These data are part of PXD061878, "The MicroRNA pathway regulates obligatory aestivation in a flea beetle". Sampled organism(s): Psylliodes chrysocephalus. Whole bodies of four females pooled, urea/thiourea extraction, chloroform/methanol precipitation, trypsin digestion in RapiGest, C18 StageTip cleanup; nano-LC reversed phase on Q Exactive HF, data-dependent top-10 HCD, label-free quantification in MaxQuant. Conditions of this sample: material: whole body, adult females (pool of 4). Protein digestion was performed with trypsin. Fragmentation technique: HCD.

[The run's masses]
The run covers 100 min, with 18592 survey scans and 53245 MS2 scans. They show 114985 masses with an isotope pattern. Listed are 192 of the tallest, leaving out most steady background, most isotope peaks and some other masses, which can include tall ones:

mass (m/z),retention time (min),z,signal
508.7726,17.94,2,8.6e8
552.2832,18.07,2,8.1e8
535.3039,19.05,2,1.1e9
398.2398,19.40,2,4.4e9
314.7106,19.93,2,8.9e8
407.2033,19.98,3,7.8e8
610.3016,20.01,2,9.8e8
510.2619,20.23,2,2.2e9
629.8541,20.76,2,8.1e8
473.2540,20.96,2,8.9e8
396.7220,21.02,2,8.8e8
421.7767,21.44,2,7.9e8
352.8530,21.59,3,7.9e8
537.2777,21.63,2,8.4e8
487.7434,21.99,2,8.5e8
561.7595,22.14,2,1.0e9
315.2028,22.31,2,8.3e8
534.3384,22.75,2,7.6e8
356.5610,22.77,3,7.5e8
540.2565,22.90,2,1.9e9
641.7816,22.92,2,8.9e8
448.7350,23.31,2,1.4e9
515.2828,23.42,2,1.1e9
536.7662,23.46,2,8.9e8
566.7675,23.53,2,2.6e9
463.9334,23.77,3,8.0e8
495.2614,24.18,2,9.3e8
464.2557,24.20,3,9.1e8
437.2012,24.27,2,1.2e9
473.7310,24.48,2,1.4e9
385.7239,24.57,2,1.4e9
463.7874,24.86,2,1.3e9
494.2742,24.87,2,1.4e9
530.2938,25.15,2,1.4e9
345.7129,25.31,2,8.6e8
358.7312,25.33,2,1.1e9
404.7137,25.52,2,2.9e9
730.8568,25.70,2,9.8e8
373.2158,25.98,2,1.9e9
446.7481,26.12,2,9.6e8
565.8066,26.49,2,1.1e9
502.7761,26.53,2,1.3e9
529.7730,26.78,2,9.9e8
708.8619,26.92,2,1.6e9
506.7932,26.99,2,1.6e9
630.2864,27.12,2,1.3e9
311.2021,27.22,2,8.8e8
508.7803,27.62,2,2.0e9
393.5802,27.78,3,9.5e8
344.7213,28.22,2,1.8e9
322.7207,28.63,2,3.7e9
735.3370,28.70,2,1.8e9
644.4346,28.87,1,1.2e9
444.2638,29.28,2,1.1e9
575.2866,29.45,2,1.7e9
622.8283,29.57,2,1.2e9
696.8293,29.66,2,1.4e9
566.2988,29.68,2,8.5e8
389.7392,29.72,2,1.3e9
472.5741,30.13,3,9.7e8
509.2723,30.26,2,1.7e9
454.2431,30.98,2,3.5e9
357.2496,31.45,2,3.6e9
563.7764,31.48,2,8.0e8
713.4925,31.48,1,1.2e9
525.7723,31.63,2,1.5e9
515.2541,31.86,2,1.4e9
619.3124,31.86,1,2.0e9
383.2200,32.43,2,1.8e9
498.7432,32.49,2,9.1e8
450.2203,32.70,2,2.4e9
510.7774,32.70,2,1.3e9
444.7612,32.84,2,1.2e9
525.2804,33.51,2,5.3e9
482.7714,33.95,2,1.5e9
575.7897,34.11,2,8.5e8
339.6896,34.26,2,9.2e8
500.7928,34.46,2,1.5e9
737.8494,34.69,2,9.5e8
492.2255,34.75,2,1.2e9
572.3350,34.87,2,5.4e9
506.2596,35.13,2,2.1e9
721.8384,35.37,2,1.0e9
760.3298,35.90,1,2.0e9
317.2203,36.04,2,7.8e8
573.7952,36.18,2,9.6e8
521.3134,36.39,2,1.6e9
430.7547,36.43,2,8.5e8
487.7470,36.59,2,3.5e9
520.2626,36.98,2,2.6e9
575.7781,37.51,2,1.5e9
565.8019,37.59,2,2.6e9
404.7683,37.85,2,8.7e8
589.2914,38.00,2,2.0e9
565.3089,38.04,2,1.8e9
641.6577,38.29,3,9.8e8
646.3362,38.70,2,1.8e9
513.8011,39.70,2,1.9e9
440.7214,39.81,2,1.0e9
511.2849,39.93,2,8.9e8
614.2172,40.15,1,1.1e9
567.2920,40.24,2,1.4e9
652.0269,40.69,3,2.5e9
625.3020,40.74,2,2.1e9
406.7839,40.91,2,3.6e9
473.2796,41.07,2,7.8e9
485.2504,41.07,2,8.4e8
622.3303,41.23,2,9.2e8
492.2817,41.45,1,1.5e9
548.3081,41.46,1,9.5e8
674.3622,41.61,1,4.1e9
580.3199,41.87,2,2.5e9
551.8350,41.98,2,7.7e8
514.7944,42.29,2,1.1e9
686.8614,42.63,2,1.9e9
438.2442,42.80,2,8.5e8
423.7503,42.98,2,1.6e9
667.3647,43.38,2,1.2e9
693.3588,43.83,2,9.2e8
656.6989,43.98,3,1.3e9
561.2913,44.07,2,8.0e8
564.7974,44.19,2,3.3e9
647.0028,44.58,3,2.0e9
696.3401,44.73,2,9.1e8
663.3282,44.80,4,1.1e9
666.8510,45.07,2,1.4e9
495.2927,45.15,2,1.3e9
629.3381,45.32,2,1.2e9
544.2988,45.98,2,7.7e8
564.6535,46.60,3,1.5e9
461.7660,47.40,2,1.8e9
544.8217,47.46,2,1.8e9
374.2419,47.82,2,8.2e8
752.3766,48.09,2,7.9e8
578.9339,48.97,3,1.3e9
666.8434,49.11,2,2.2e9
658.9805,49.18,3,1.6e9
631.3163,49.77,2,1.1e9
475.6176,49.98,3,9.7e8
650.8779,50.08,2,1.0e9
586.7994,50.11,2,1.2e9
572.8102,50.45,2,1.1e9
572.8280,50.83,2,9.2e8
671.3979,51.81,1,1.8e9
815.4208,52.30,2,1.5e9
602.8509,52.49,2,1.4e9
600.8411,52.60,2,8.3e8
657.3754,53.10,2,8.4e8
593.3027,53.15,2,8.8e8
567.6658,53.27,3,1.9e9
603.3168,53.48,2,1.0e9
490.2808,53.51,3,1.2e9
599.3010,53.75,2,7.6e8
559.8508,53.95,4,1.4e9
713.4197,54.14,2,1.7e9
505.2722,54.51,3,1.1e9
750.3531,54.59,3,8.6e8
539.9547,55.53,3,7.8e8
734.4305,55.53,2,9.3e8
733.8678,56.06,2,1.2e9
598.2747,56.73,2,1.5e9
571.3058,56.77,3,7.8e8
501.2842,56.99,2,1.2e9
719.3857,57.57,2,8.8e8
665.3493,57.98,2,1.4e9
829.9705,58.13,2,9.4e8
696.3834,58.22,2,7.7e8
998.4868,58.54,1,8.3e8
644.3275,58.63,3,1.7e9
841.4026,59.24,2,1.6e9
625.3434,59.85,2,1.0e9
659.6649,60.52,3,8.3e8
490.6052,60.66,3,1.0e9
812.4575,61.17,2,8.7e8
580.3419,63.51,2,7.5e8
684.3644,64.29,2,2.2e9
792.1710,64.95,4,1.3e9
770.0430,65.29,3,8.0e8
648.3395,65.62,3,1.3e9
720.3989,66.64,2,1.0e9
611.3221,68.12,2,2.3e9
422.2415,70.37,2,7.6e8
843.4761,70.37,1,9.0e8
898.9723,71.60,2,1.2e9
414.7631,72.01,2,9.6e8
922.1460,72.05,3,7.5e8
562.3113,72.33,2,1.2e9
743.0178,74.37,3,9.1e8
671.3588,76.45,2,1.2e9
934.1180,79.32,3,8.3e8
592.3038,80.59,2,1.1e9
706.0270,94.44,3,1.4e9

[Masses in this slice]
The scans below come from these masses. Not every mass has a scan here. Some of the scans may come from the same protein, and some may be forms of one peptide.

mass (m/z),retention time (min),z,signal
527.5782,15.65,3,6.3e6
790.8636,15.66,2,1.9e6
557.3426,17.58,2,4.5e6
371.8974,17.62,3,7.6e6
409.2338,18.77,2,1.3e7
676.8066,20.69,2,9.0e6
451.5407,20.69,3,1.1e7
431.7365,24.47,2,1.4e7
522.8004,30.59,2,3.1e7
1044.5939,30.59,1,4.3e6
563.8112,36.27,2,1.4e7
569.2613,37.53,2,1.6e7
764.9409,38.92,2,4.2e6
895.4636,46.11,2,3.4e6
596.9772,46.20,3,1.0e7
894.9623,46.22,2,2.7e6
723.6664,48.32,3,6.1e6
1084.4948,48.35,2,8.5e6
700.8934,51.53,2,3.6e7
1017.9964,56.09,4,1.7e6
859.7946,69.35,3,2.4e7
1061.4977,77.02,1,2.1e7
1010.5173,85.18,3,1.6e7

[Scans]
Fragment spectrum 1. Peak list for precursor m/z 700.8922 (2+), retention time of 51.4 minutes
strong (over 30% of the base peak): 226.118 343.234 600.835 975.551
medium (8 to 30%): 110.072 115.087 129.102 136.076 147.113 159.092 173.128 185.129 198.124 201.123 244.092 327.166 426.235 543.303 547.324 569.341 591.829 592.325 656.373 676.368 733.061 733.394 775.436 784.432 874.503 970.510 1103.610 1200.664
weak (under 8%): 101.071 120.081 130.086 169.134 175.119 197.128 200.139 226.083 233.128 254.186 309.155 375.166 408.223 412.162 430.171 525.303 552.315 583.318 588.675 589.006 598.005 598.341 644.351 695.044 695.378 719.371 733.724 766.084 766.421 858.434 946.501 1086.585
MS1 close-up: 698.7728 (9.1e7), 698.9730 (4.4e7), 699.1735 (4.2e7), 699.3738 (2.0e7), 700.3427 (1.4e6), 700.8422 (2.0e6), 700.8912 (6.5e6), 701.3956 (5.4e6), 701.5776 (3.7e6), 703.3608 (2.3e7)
Proposed sequence: LSPQTVVEGFPVK (very strong)
Annotation: y1+ at 147.11; y3+ at 343.23; y5+ at 547.32; y6+ at 676.37; y7+ at 775.44; y8+ at 874.50; y9+ at 975.55; y10+ at 1103.61; y11+ at 1200.66; y11++ at 600.84; y12++ at 644.35; b2+ at 201.12; b4+ at 426.24; y1-H2O+ at 129.10; y1-NH3+ at 130.09; y10-NH3+ at 1086.59; y10-H2O++ at 543.30; y11-H2O++ at 591.83; y11-NH3++ at 592.33; b4-H2O+ at 408.22; a2+ at 173.13; int. PV-CO at 169.13; int. PV at 197.13; int. PQ-CO at 198.12; int. PQ at 226.12; int. PQT-H2O at 309.16; int. PQT at 327.17; int. PQTVV at 525.30; Imm-Q at 101.07; Imm-F at 120.08

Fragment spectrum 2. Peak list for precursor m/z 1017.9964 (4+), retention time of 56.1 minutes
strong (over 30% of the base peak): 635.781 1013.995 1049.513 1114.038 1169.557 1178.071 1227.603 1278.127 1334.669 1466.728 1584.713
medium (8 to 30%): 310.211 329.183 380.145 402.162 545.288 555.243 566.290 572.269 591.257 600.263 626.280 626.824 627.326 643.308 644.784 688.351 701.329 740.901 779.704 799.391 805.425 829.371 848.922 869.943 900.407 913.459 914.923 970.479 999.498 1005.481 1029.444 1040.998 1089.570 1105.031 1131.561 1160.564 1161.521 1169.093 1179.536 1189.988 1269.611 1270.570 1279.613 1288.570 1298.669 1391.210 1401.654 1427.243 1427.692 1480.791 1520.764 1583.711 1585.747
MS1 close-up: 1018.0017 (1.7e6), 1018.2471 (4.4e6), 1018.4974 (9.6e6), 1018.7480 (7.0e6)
Proposed sequence: AVASNEAGEAETSALLTVQEASNSEEPEERPQFLHSIK (very strong)
Annotation: y12+ at 1480.79; y12++ at 740.90; y13++ at 805.43; y14++ at 869.94; y15++ at 913.46; y16++ at 970.48; y17++ at 1014.00; y18++ at 1049.51; y19++ at 1114.04; y20++ at 1178.07; y21++ at 1227.60; y22++ at 1278.13; y23++ at 1334.67; y24++ at 1391.21; y27++ at 1520.76; b4+ at 329.18; b6+ at 572.27; b7+ at 643.31; b9+ at 829.37; b10+ at 900.41; b11+ at 1029.44; b14+ at 1288.57; b15+ at 1401.65; y17-NH3++ at 1005.48; y18-NH3++ at 1041.00; y19-H2O++ at 1105.03; y20-NH3++ at 1169.56; y22-NH3++ at 1269.61; b6-NH3+ at 555.24; b7-NH3+ at 626.28; int. ASNE at 402.16

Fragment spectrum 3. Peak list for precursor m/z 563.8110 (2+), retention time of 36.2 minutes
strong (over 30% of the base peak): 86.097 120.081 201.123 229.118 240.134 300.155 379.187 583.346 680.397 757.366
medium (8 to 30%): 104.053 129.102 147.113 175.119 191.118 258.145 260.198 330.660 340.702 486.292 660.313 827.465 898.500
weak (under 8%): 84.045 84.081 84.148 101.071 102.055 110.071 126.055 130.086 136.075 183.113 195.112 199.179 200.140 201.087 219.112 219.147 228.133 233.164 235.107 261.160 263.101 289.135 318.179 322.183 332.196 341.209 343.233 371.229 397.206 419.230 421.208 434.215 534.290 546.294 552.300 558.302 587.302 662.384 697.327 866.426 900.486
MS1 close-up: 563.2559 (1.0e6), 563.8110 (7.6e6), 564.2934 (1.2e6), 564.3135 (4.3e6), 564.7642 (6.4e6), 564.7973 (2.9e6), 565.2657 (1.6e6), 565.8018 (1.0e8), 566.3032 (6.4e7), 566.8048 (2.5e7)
Proposed sequence: VEAFPPPEIK (very strong)
Annotation: y1+ at 147.11; y2+ at 260.20; y4+ at 486.29; y5+ at 583.35; y6+ at 680.40; y6++ at 340.70; y7+ at 827.47; y8+ at 898.50; b2+ at 229.12; b3+ at 300.16; y1-H2O+ at 129.10; y1-NH3+ at 130.09; y3-H2O+ at 371.23; y6-H2O+ at 662.38; a2+ at 201.12; int. AF-CO at 191.12; int. PP at 195.11; int. EA at 201.09; int. AF at 219.11; int. PPPE at 421.21; int. PPPEI at 534.29; Imm-E-H2O at 84.05; Imm-K-NH3 at 84.08; Imm-L/I at 86.10; Imm-E at 102.06; Imm-F at 120.08

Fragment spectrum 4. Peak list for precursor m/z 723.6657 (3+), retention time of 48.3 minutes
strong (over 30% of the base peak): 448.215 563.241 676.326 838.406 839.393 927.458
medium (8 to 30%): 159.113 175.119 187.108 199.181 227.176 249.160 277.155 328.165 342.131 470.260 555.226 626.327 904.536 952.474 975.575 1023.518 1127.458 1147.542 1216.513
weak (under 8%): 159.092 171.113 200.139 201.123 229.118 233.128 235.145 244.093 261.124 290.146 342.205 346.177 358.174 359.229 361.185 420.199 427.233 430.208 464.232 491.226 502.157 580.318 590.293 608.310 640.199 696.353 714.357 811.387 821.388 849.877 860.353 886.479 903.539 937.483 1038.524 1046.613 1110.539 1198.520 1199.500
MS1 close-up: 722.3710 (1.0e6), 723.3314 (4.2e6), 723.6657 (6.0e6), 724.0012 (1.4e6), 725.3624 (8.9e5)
Proposed sequence: IIDQPEDC(+57.02)SSALYLDSADR selected as M+1 (very strong)
Annotation: y1+ at 175.12; y2+ at 290.15; y3+ at 361.19; y4+ at 448.22; y5+ at 563.24; y6+ at 676.33; y7+ at 839.39; y7++ at 420.20; y8+ at 952.47; y9+ at 1023.52; y10+ at 1110.54; y15++ at 849.88; b2+ at 227.18; b3+ at 342.21; b4+ at 470.26; b6+ at 696.35; b7+ at 811.39; b11+ at 1216.51; y4-H2O+ at 430.21; y7-H2O+ at 821.39; y11-H2O++ at 590.29; b10-H2O+ at 1127.46; b11-H2O+ at 1198.52; b11-NH3+ at 1199.50; a2+ at 199.18; int. ID-CO at 201.12; int. ID at 229.12; int. DQ at 244.09; int. LY-CO at 249.16; int. LY at 277.16; int. PED at 342.13; int. PEDC(+57.02) at 502.16

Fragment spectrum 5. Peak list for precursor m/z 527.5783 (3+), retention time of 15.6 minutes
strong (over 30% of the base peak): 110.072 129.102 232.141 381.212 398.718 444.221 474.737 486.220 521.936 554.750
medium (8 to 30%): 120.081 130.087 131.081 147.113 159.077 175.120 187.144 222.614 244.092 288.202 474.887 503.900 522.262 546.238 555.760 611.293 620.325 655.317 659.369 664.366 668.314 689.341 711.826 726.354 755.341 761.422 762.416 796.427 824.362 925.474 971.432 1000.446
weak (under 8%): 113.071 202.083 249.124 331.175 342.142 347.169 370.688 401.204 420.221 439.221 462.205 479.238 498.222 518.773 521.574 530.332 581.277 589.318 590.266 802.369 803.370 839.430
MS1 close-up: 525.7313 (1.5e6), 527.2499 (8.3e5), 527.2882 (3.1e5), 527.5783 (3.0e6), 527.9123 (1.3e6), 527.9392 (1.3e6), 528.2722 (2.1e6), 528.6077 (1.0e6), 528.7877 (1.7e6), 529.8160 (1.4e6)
Proposed sequence: ASSNIHFENHPDGR (very strong)
Annotation: y1+ at 175.12; y2+ at 232.14; y3+ at 347.17; y4+ at 444.22; y4++ at 222.61; y5+ at 581.28; y7+ at 824.36; y8+ at 971.43; y8++ at 486.22; y9++ at 554.75; y10++ at 611.29; y11++ at 668.31; y12++ at 711.83; y12+++ at 474.89; y13++ at 755.34; y13+++ at 503.90; b2+ at 159.08; b9+ at 1000.45; y9-NH3++ at 546.24; b4-H2O+ at 342.14; a2+ at 131.08; precursor-H2O+++ at 521.57; int. SN at 202.08; int. EN at 244.09; Imm-H at 110.07; Imm-F at 120.08

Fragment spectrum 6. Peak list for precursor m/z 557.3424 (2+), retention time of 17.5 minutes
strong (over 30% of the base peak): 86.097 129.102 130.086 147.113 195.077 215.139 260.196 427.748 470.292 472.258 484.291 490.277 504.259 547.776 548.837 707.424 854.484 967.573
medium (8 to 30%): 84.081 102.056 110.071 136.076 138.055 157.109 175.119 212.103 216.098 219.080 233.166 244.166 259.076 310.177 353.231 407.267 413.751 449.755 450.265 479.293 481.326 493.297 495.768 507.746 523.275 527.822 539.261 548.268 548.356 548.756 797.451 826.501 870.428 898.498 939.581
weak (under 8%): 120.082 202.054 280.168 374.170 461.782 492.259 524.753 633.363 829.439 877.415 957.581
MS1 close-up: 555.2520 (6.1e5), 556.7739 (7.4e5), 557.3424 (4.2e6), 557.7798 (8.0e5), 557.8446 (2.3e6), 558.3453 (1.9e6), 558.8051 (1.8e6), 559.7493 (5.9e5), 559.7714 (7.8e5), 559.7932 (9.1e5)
Proposed sequence: RPVKPEFIK (very strong)
Annotation: y1+ at 147.11; y2+ at 260.20; y3+ at 407.27; y5+ at 633.36; y8+ at 957.58; y8++ at 479.29; b3+ at 353.23; b4+ at 481.33; b6+ at 707.42; b7+ at 854.48; b7++ at 427.75; b8+ at 967.57; b8++ at 484.29; y1-H2O+ at 129.10; y1-NH3+ at 130.09; y8-H2O+ at 939.58; y8-H2O++ at 470.29; a7+ at 826.50; precursor-NH3++ at 548.84; int. PEF at 374.17; Imm-K-NH3 at 84.08; Imm-L/I at 86.10; Imm-E at 102.06; Imm-F at 120.08

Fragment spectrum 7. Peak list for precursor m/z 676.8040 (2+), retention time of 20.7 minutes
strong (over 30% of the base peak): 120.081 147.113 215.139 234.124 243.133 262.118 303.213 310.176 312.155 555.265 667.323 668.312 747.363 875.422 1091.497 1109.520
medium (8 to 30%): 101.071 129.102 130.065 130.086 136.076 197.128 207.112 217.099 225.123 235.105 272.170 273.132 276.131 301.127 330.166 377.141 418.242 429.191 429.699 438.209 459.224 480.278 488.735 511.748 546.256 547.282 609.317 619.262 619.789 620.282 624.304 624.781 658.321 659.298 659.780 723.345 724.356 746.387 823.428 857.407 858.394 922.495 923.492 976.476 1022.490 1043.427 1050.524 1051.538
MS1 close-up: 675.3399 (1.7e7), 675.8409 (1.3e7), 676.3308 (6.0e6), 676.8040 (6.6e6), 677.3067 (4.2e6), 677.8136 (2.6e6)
Proposed sequence: NFDTEHEGIYK (strong)
Annotation: y1+ at 147.11; y2+ at 310.18; y4+ at 480.28; y5+ at 609.32; y6+ at 746.39; y7+ at 875.42; y7++ at 438.21; y8+ at 976.48; y8++ at 488.74; y9+ at 1091.50; y9++ at 546.26; y10++ at 619.79; b2+ at 262.12; b3+ at 377.14; b9+ at 1043.43; y1-H2O+ at 129.10; y1-NH3+ at 130.09; y7-H2O+ at 857.41; y7-NH3+ at 858.39; y7-NH3++ at 429.70; a2+ at 234.12; Imm-F at 120.08; Imm-Y at 136.08

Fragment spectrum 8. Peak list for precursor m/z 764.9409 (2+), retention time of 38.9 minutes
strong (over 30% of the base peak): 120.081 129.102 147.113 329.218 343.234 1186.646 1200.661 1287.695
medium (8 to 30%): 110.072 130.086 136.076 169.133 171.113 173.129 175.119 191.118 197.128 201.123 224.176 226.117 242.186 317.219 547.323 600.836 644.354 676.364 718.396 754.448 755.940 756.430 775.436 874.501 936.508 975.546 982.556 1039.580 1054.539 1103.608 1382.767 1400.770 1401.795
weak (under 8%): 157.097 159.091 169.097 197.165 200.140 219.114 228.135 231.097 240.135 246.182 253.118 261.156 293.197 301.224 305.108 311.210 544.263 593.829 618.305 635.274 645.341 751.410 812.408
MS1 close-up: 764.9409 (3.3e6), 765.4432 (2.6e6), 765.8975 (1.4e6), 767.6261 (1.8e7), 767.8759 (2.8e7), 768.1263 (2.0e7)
Against scan 1, this peptide measures about 128.10 Da heavier. Shared peaks include that scan's y6+, y7+, y8+, y9+, y10+, y11+, y11++ and y12++. Moved by the same mass: scan 1's b2+ to 329.22 (b3+ here).
Proposed sequence: KLSPQTVVEGFPVK (very strong)
Annotation: y1+ at 147.11; y2+ at 246.18; y3+ at 343.23; y5+ at 547.32; y6+ at 676.36; y7+ at 775.44; y8+ at 874.50; y9+ at 975.55; y10+ at 1103.61; y11+ at 1200.66; y11++ at 600.84; y12+ at 1287.70; y12++ at 644.35; y13+ at 1400.77; b2+ at 242.19; b3+ at 329.22; b7+ at 754.45; b9+ at 982.56; b10+ at 1039.58; b11+ at 1186.65; b11++ at 593.83; b13+ at 1382.77; y1-H2O+ at 129.10; y1-NH3+ at 130.09; b2-H2O+ at 224.18; b3-H2O+ at 311.21; a3+ at 301.22; precursor-H2O++ at 755.94; precursor-NH3++ at 756.43; int. PV-CO at 169.13; int. LS-CO at 173.13; int. PV at 197.13; int. LS at 201.12; int. PQ at 226.12; Imm-F at 120.08

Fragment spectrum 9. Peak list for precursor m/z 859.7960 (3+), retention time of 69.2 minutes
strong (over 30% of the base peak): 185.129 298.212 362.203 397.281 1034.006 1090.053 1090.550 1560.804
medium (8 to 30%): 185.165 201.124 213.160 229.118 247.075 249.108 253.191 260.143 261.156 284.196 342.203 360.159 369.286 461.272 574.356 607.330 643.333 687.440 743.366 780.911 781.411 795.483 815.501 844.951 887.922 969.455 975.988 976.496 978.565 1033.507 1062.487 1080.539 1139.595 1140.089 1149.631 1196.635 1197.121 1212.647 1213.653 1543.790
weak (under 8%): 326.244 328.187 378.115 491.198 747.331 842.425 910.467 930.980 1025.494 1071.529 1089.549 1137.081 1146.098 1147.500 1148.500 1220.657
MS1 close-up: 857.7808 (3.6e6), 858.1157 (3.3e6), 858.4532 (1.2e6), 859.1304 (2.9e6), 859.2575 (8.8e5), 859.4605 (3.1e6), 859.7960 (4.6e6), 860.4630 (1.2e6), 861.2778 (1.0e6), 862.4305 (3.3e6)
Proposed sequence: IALVIDMMKPENAGNYQLLVTNK selected as M+2 (very strong)
Annotation: y2+ at 261.16; y3+ at 362.20; y4+ at 461.27; y5+ at 574.36; y6+ at 687.44; y7+ at 815.50; y8+ at 978.57; y10+ at 1149.63; y11+ at 1220.66; y14+ at 1560.80; y14++ at 780.91; y15++ at 844.95; y16++ at 910.47; y17++ at 975.99; y18++ at 1033.51; y19++ at 1090.05; b2+ at 185.13; b3+ at 298.21; b4+ at 397.28; a4+ at 369.29; int. LV-CO at 185.17; int. VT at 201.12; int. LV at 213.16; int. ID at 229.12; int. DM at 247.08; int. MK at 260.14; int. ALV at 284.20; int. LVI at 326.24; int. VID at 328.19; int. IDM at 360.16; int. DMM at 378.12; int. IDMM at 491.20; y14++ isotope at 781.41; y17++ isotope at 976.50; y18++ isotope at 1034.01; y19++ isotope at 1090.55

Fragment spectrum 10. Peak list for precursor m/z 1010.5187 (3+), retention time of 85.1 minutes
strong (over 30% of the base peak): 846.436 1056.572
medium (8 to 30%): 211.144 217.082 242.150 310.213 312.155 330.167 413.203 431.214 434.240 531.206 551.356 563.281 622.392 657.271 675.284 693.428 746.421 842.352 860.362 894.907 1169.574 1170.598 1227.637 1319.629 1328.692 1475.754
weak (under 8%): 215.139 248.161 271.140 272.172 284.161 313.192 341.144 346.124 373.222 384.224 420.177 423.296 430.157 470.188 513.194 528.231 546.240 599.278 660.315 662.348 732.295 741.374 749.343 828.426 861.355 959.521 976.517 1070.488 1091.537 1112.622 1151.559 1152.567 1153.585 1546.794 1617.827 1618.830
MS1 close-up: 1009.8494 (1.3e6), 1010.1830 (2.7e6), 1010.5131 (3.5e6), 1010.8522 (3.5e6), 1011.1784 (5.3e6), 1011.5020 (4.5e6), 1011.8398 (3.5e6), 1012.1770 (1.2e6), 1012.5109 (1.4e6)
Proposed sequence: DTITDEGQPLVIQAAFTGNPIPSVEWTK selected as M+2 (very strong)
Annotation: y2+ at 248.16; y3+ at 434.24; y4+ at 563.28; y5+ at 662.35; y7+ at 846.44; y8+ at 959.52; y9+ at 1056.57; y11+ at 1227.64; y12+ at 1328.69; y13+ at 1475.75; y14+ at 1546.79; y15+ at 1617.83; b2+ at 217.08; b3+ at 330.17; b4+ at 431.21; b5+ at 546.24; b6+ at 675.28; b8+ at 860.36; b11+ at 1169.57; y7-H2O+ at 828.43; y10-NH3+ at 1153.59; b3-H2O+ at 312.16; b4-H2O+ at 413.20; b5-H2O+ at 528.23; b6-H2O+ at 657.27; b8-H2O+ at 842.35; b11-H2O+ at 1151.56; int. PL at 211.14; int. TI at 215.14; int. IQ at 242.15; int. QAA at 271.14; int. PSV at 284.16; int. PLV at 310.21; int. TDE at 346.12; int. IQAA at 384.22; int. PLVI at 423.30; int. DEGQ at 430.16; int. PLVIQ at 551.36; int. PSVEW at 599.28; int. PLVIQA at 622.39; b11-H2O+ isotope at 1152.57; y15+ isotope at 1618.83

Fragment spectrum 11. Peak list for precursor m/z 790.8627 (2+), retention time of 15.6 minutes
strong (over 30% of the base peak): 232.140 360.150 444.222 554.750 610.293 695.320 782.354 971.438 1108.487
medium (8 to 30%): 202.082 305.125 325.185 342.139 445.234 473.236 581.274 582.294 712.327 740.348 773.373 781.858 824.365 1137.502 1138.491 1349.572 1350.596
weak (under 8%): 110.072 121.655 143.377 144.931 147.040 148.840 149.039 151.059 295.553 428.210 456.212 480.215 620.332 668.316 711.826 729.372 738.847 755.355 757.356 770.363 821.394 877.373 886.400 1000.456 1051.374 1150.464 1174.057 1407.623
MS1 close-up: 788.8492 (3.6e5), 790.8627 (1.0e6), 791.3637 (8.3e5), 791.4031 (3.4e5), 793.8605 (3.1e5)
The same neutral mass as scan 5, in a different charge state and at about the same time. Recurring here: scan 5's y4+, y5+, y7+, y8+, y9++, y11++, y12++ and y13++.
Proposed sequence: ASSNIHFENHPDGR (very strong)
Annotation: y2+ at 232.14; y4+ at 444.22; y5+ at 581.27; y6+ at 695.32; y7+ at 824.37; y8+ at 971.44; y9+ at 1108.49; y9++ at 554.75; y11++ at 668.32; y12++ at 711.83; y13++ at 755.36; b4+ at 360.15; b5+ at 473.24; b6+ at 610.29; b7+ at 757.36; b8+ at 886.40; b9+ at 1000.46; b10+ at 1137.50; b12+ at 1349.57; b4-H2O+ at 342.14; b5-NH3+ at 456.21; b7-NH3+ at 740.35; precursor-H2O++ at 781.86; precursor-NH3++ at 782.35; int. SN at 202.08; Imm-H at 110.07; y12++ isotope at 712.33

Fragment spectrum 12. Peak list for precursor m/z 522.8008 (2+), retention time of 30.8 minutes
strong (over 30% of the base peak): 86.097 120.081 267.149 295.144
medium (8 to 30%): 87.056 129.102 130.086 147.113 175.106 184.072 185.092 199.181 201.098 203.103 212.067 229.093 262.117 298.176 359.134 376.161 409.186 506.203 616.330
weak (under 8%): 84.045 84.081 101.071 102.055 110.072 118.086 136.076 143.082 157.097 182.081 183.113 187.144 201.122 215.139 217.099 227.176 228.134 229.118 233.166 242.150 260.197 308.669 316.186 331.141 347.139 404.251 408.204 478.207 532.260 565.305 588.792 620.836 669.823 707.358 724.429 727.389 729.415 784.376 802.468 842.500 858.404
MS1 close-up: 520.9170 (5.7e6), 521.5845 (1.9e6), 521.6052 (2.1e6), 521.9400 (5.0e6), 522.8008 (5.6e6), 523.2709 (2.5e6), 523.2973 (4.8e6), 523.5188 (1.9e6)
Proposed sequence: TTLLPDGTVK (very strong)
Annotation: y1+ at 147.11; y4+ at 404.25; y6+ at 616.33; y6++ at 308.67; y7+ at 729.42; y8+ at 842.50; b2+ at 203.10; b3+ at 316.19; y1-H2O+ at 129.10; y1-NH3+ at 130.09; b2-H2O+ at 185.09; b3-H2O+ at 298.18; a2+ at 175.11; Imm-K-NH3 at 84.08; Imm-L/I at 86.10

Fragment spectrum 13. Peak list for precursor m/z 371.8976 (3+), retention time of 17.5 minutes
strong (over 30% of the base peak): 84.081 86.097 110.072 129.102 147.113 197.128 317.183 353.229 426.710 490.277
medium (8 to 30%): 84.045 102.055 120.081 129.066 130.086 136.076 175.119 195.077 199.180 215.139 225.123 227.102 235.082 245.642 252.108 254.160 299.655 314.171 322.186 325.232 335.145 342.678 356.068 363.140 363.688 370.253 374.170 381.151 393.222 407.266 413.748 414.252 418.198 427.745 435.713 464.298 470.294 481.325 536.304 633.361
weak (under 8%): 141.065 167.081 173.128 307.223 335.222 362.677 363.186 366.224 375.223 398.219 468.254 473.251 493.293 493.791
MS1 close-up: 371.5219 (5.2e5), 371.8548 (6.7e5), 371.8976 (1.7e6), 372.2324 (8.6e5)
The same neutral mass as scan 6, in a different charge state and at about the same time. Recurring here: scan 6's b3+, b4+, b7++, y1+, y3+ and y5+.
Proposed sequence: RPVKPEFIK (very strong)
Annotation: y1+ at 147.11; y3+ at 407.27; y4+ at 536.30; y5+ at 633.36; y5++ at 317.18; b2+ at 254.16; b3+ at 353.23; b4+ at 481.33; b7++ at 427.75; y1-H2O+ at 129.10; y1-NH3+ at 130.09; y8-H2O++ at 470.29; b3-H2O+ at 335.22; b4-NH3+ at 464.30; a3+ at 325.23; precursor-NH3+++ at 366.22; int. PEF at 374.17; Imm-E-H2O at 84.05; Imm-K-NH3 at 84.08; Imm-L/I at 86.10; Imm-E at 102.06; Imm-F at 120.08

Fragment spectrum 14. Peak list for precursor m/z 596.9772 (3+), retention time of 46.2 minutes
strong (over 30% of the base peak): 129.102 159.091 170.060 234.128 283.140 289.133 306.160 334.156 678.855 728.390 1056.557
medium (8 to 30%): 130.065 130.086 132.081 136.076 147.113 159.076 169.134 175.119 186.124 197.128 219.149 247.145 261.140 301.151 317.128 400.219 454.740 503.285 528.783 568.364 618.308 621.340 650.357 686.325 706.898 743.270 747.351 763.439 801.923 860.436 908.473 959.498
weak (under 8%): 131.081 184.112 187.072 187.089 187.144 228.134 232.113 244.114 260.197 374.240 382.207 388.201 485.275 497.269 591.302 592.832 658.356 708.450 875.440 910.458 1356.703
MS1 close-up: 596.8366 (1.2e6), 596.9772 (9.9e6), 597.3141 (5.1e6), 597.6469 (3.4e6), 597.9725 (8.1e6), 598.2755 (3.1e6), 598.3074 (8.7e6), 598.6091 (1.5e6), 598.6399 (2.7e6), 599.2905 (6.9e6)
Proposed sequence: WFVN(+0.98)GKPVIEDENIK (very strong)
Annotation: y1+ at 147.11; y2+ at 260.20; y3+ at 374.24; y4+ at 503.29; y5+ at 618.31; y6+ at 747.35; y7+ at 860.44; y8+ at 959.50; y9+ at 1056.56; y9++ at 528.78; y10++ at 592.83; y11++ at 621.34; y12+ at 1356.70; y12++ at 678.86; y13++ at 728.39; y14++ at 801.92; b2+ at 334.16; y1-H2O+ at 129.10; y1-NH3+ at 130.09; y4-H2O+ at 485.28; a2+ at 306.16; precursor-NH3+++ at 591.30; int. PV-CO at 169.13; int. GK at 186.12; int. PV at 197.13; int. FV-CO at 219.15; int. NI at 228.13; int. FV at 247.15; int. N(+0.98)GK at 301.15; int. VN(+0.98)GK at 400.22; Imm-W at 159.09

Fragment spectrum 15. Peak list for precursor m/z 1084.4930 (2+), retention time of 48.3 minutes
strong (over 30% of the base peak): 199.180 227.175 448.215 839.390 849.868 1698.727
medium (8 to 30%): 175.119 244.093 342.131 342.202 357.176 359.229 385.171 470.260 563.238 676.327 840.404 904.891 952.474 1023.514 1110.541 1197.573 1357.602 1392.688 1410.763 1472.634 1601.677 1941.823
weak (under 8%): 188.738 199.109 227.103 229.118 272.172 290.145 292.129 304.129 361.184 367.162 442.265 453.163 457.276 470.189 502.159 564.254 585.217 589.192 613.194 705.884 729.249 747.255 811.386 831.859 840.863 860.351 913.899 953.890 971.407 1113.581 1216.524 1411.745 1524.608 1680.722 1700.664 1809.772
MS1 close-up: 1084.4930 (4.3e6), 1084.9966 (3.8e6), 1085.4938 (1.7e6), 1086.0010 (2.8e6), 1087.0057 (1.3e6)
Proposed sequence: IIDQPEDC(+57.02)SSALYLDSADR (very strong)
Annotation: y1+ at 175.12; y2+ at 290.15; y3+ at 361.18; y4+ at 448.22; y5+ at 563.24; y6+ at 676.33; y7+ at 839.39; y8+ at 952.47; y9+ at 1023.51; y10+ at 1110.54; y11+ at 1197.57; y12+ at 1357.60; y13+ at 1472.63; y14+ at 1601.68; y15+ at 1698.73; y15++ at 849.87; y16++ at 913.90; y17+ at 1941.82; b2+ at 227.18; b3+ at 342.20; b4+ at 470.26; b7+ at 811.39; b8+ at 971.41; b11+ at 1216.52; y15-H2O+ at 1680.72; y15-H2O++ at 840.86; y16-NH3+ at 1809.77; y16-H2O++ at 904.89; a2+ at 199.18; a4+ at 442.27; int. PE-CO at 199.11; int. PE at 227.10; int. ID at 229.12; int. DQ at 244.09; int. PED at 342.13; int. IDQ at 357.18; int. DQPE at 470.19; int. PEDC(+57.02) at 502.16; int. PEDC(+57.02)S at 589.19

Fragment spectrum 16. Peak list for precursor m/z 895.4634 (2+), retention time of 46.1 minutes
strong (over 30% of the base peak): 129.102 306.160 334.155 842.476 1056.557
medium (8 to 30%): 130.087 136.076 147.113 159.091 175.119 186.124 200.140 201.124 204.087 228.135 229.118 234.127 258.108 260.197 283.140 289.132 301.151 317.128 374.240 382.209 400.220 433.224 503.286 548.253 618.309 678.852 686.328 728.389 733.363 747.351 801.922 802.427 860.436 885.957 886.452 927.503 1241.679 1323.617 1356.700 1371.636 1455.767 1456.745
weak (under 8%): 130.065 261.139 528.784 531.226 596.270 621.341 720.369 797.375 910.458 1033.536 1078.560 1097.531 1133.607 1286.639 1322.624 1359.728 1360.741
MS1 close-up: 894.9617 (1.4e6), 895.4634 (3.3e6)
Proposed sequence: WFVN(+0.98)GKPVIEDENIK selected as M+1 (strong)
Annotation: y1+ at 147.11; y2+ at 260.20; y3+ at 374.24; y4+ at 503.29; y5+ at 618.31; y6+ at 747.35; y7+ at 860.44; y9+ at 1056.56; y9++ at 528.78; y11+ at 1241.68; y11++ at 621.34; y12+ at 1356.70; y12++ at 678.85; y13+ at 1455.77; y13++ at 728.39; y14++ at 801.92; b2+ at 334.16; b3+ at 433.22; b4+ at 548.25; b6+ at 733.36; b11+ at 1286.64; y1-H2O+ at 129.10; y1-NH3+ at 130.09; b4-NH3+ at 531.23; a2+ at 306.16; precursor-H2O++ at 885.96; precursor-NH3++ at 886.45; int. GK at 186.12; int. NI-CO at 200.14; int. NI at 228.14; int. N(+0.98)GK at 301.15; int. VN(+0.98)GK at 400.22; Imm-W at 159.09; y14++ isotope at 802.43

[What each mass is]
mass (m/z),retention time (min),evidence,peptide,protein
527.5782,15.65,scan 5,ASSNIHFENHPDGR,Obscurin (A0A9P0GFX6)
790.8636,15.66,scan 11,ASSNIHFENHPDGR,Obscurin (A0A9P0GFX6)
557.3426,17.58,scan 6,RPVKPEFIK,Obscurin (A0A9P0GFX6)
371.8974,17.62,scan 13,RPVKPEFIK,Obscurin (A0A9P0GFX6)
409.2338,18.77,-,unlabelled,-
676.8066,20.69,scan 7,NFDTEHEGIYK,Obscurin (A0A9P0GFX6)
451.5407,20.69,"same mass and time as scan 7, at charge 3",NFDTEHEGIYK,Obscurin (A0A9P0GFX6)
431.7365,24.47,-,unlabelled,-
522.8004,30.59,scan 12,TTLLPDGTVK,Obscurin (A0A9P0GFX6)
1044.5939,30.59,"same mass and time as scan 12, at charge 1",TTLLPDGTVK,Obscurin (A0A9P0GFX6)
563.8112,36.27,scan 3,VEAFPPPEIK,Obscurin (A0A9P0GFX6)
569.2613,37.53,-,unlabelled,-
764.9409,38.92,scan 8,KLSPQTVVEGFPVK,Obscurin (A0A9P0GFX6)
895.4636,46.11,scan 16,WFVN(+0.98)GKPVIEDENIK selected as M+1,Obscurin (A0A9P0GFX6)
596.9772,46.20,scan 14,WFVN(+0.98)GKPVIEDENIK,Obscurin (A0A9P0GFX6)
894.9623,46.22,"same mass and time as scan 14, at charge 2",WFVN(+0.98)GKPVIEDENIK,Obscurin (A0A9P0GFX6)
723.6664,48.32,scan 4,IIDQPEDC(+57.02)SSALYLDSADR selected as M+1,Obscurin (A0A9P0GFX6)
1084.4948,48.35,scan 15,IIDQPEDC(+57.02)SSALYLDSADR,Obscurin (A0A9P0GFX6)
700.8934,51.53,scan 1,LSPQTVVEGFPVK,Obscurin (A0A9P0GFX6)
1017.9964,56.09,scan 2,AVASNEAGEAETSALLTVQEASNSEEPEERPQFLHSIK,Obscurin (A0A9P0GFX6)
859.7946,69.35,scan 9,IALVIDMMKPENAGNYQLLVTNK selected as M+2,Obscurin (A0A9P0GFX6)
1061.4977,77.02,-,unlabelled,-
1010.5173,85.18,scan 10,DTITDEGQPLVIQAAFTGNPIPSVEWTK selected as M+2,Obscurin (A0A9P0GFX6)

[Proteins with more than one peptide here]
- Scans 1, 2, 3, 4, 5, 6, 7, 8, 9, 10, 11, 12, 13, 14, 15 and 16: 12 peptides of Obscurin (PSYICH_LOCUS8494, A0A9P0GFX6). These scans cover residues 2375-2389, 2406-2416, 2489-2498, 2561-2570, 2580-2616, 2631-2653, 2684-2702 and 2711-2776 of its 4436 residues.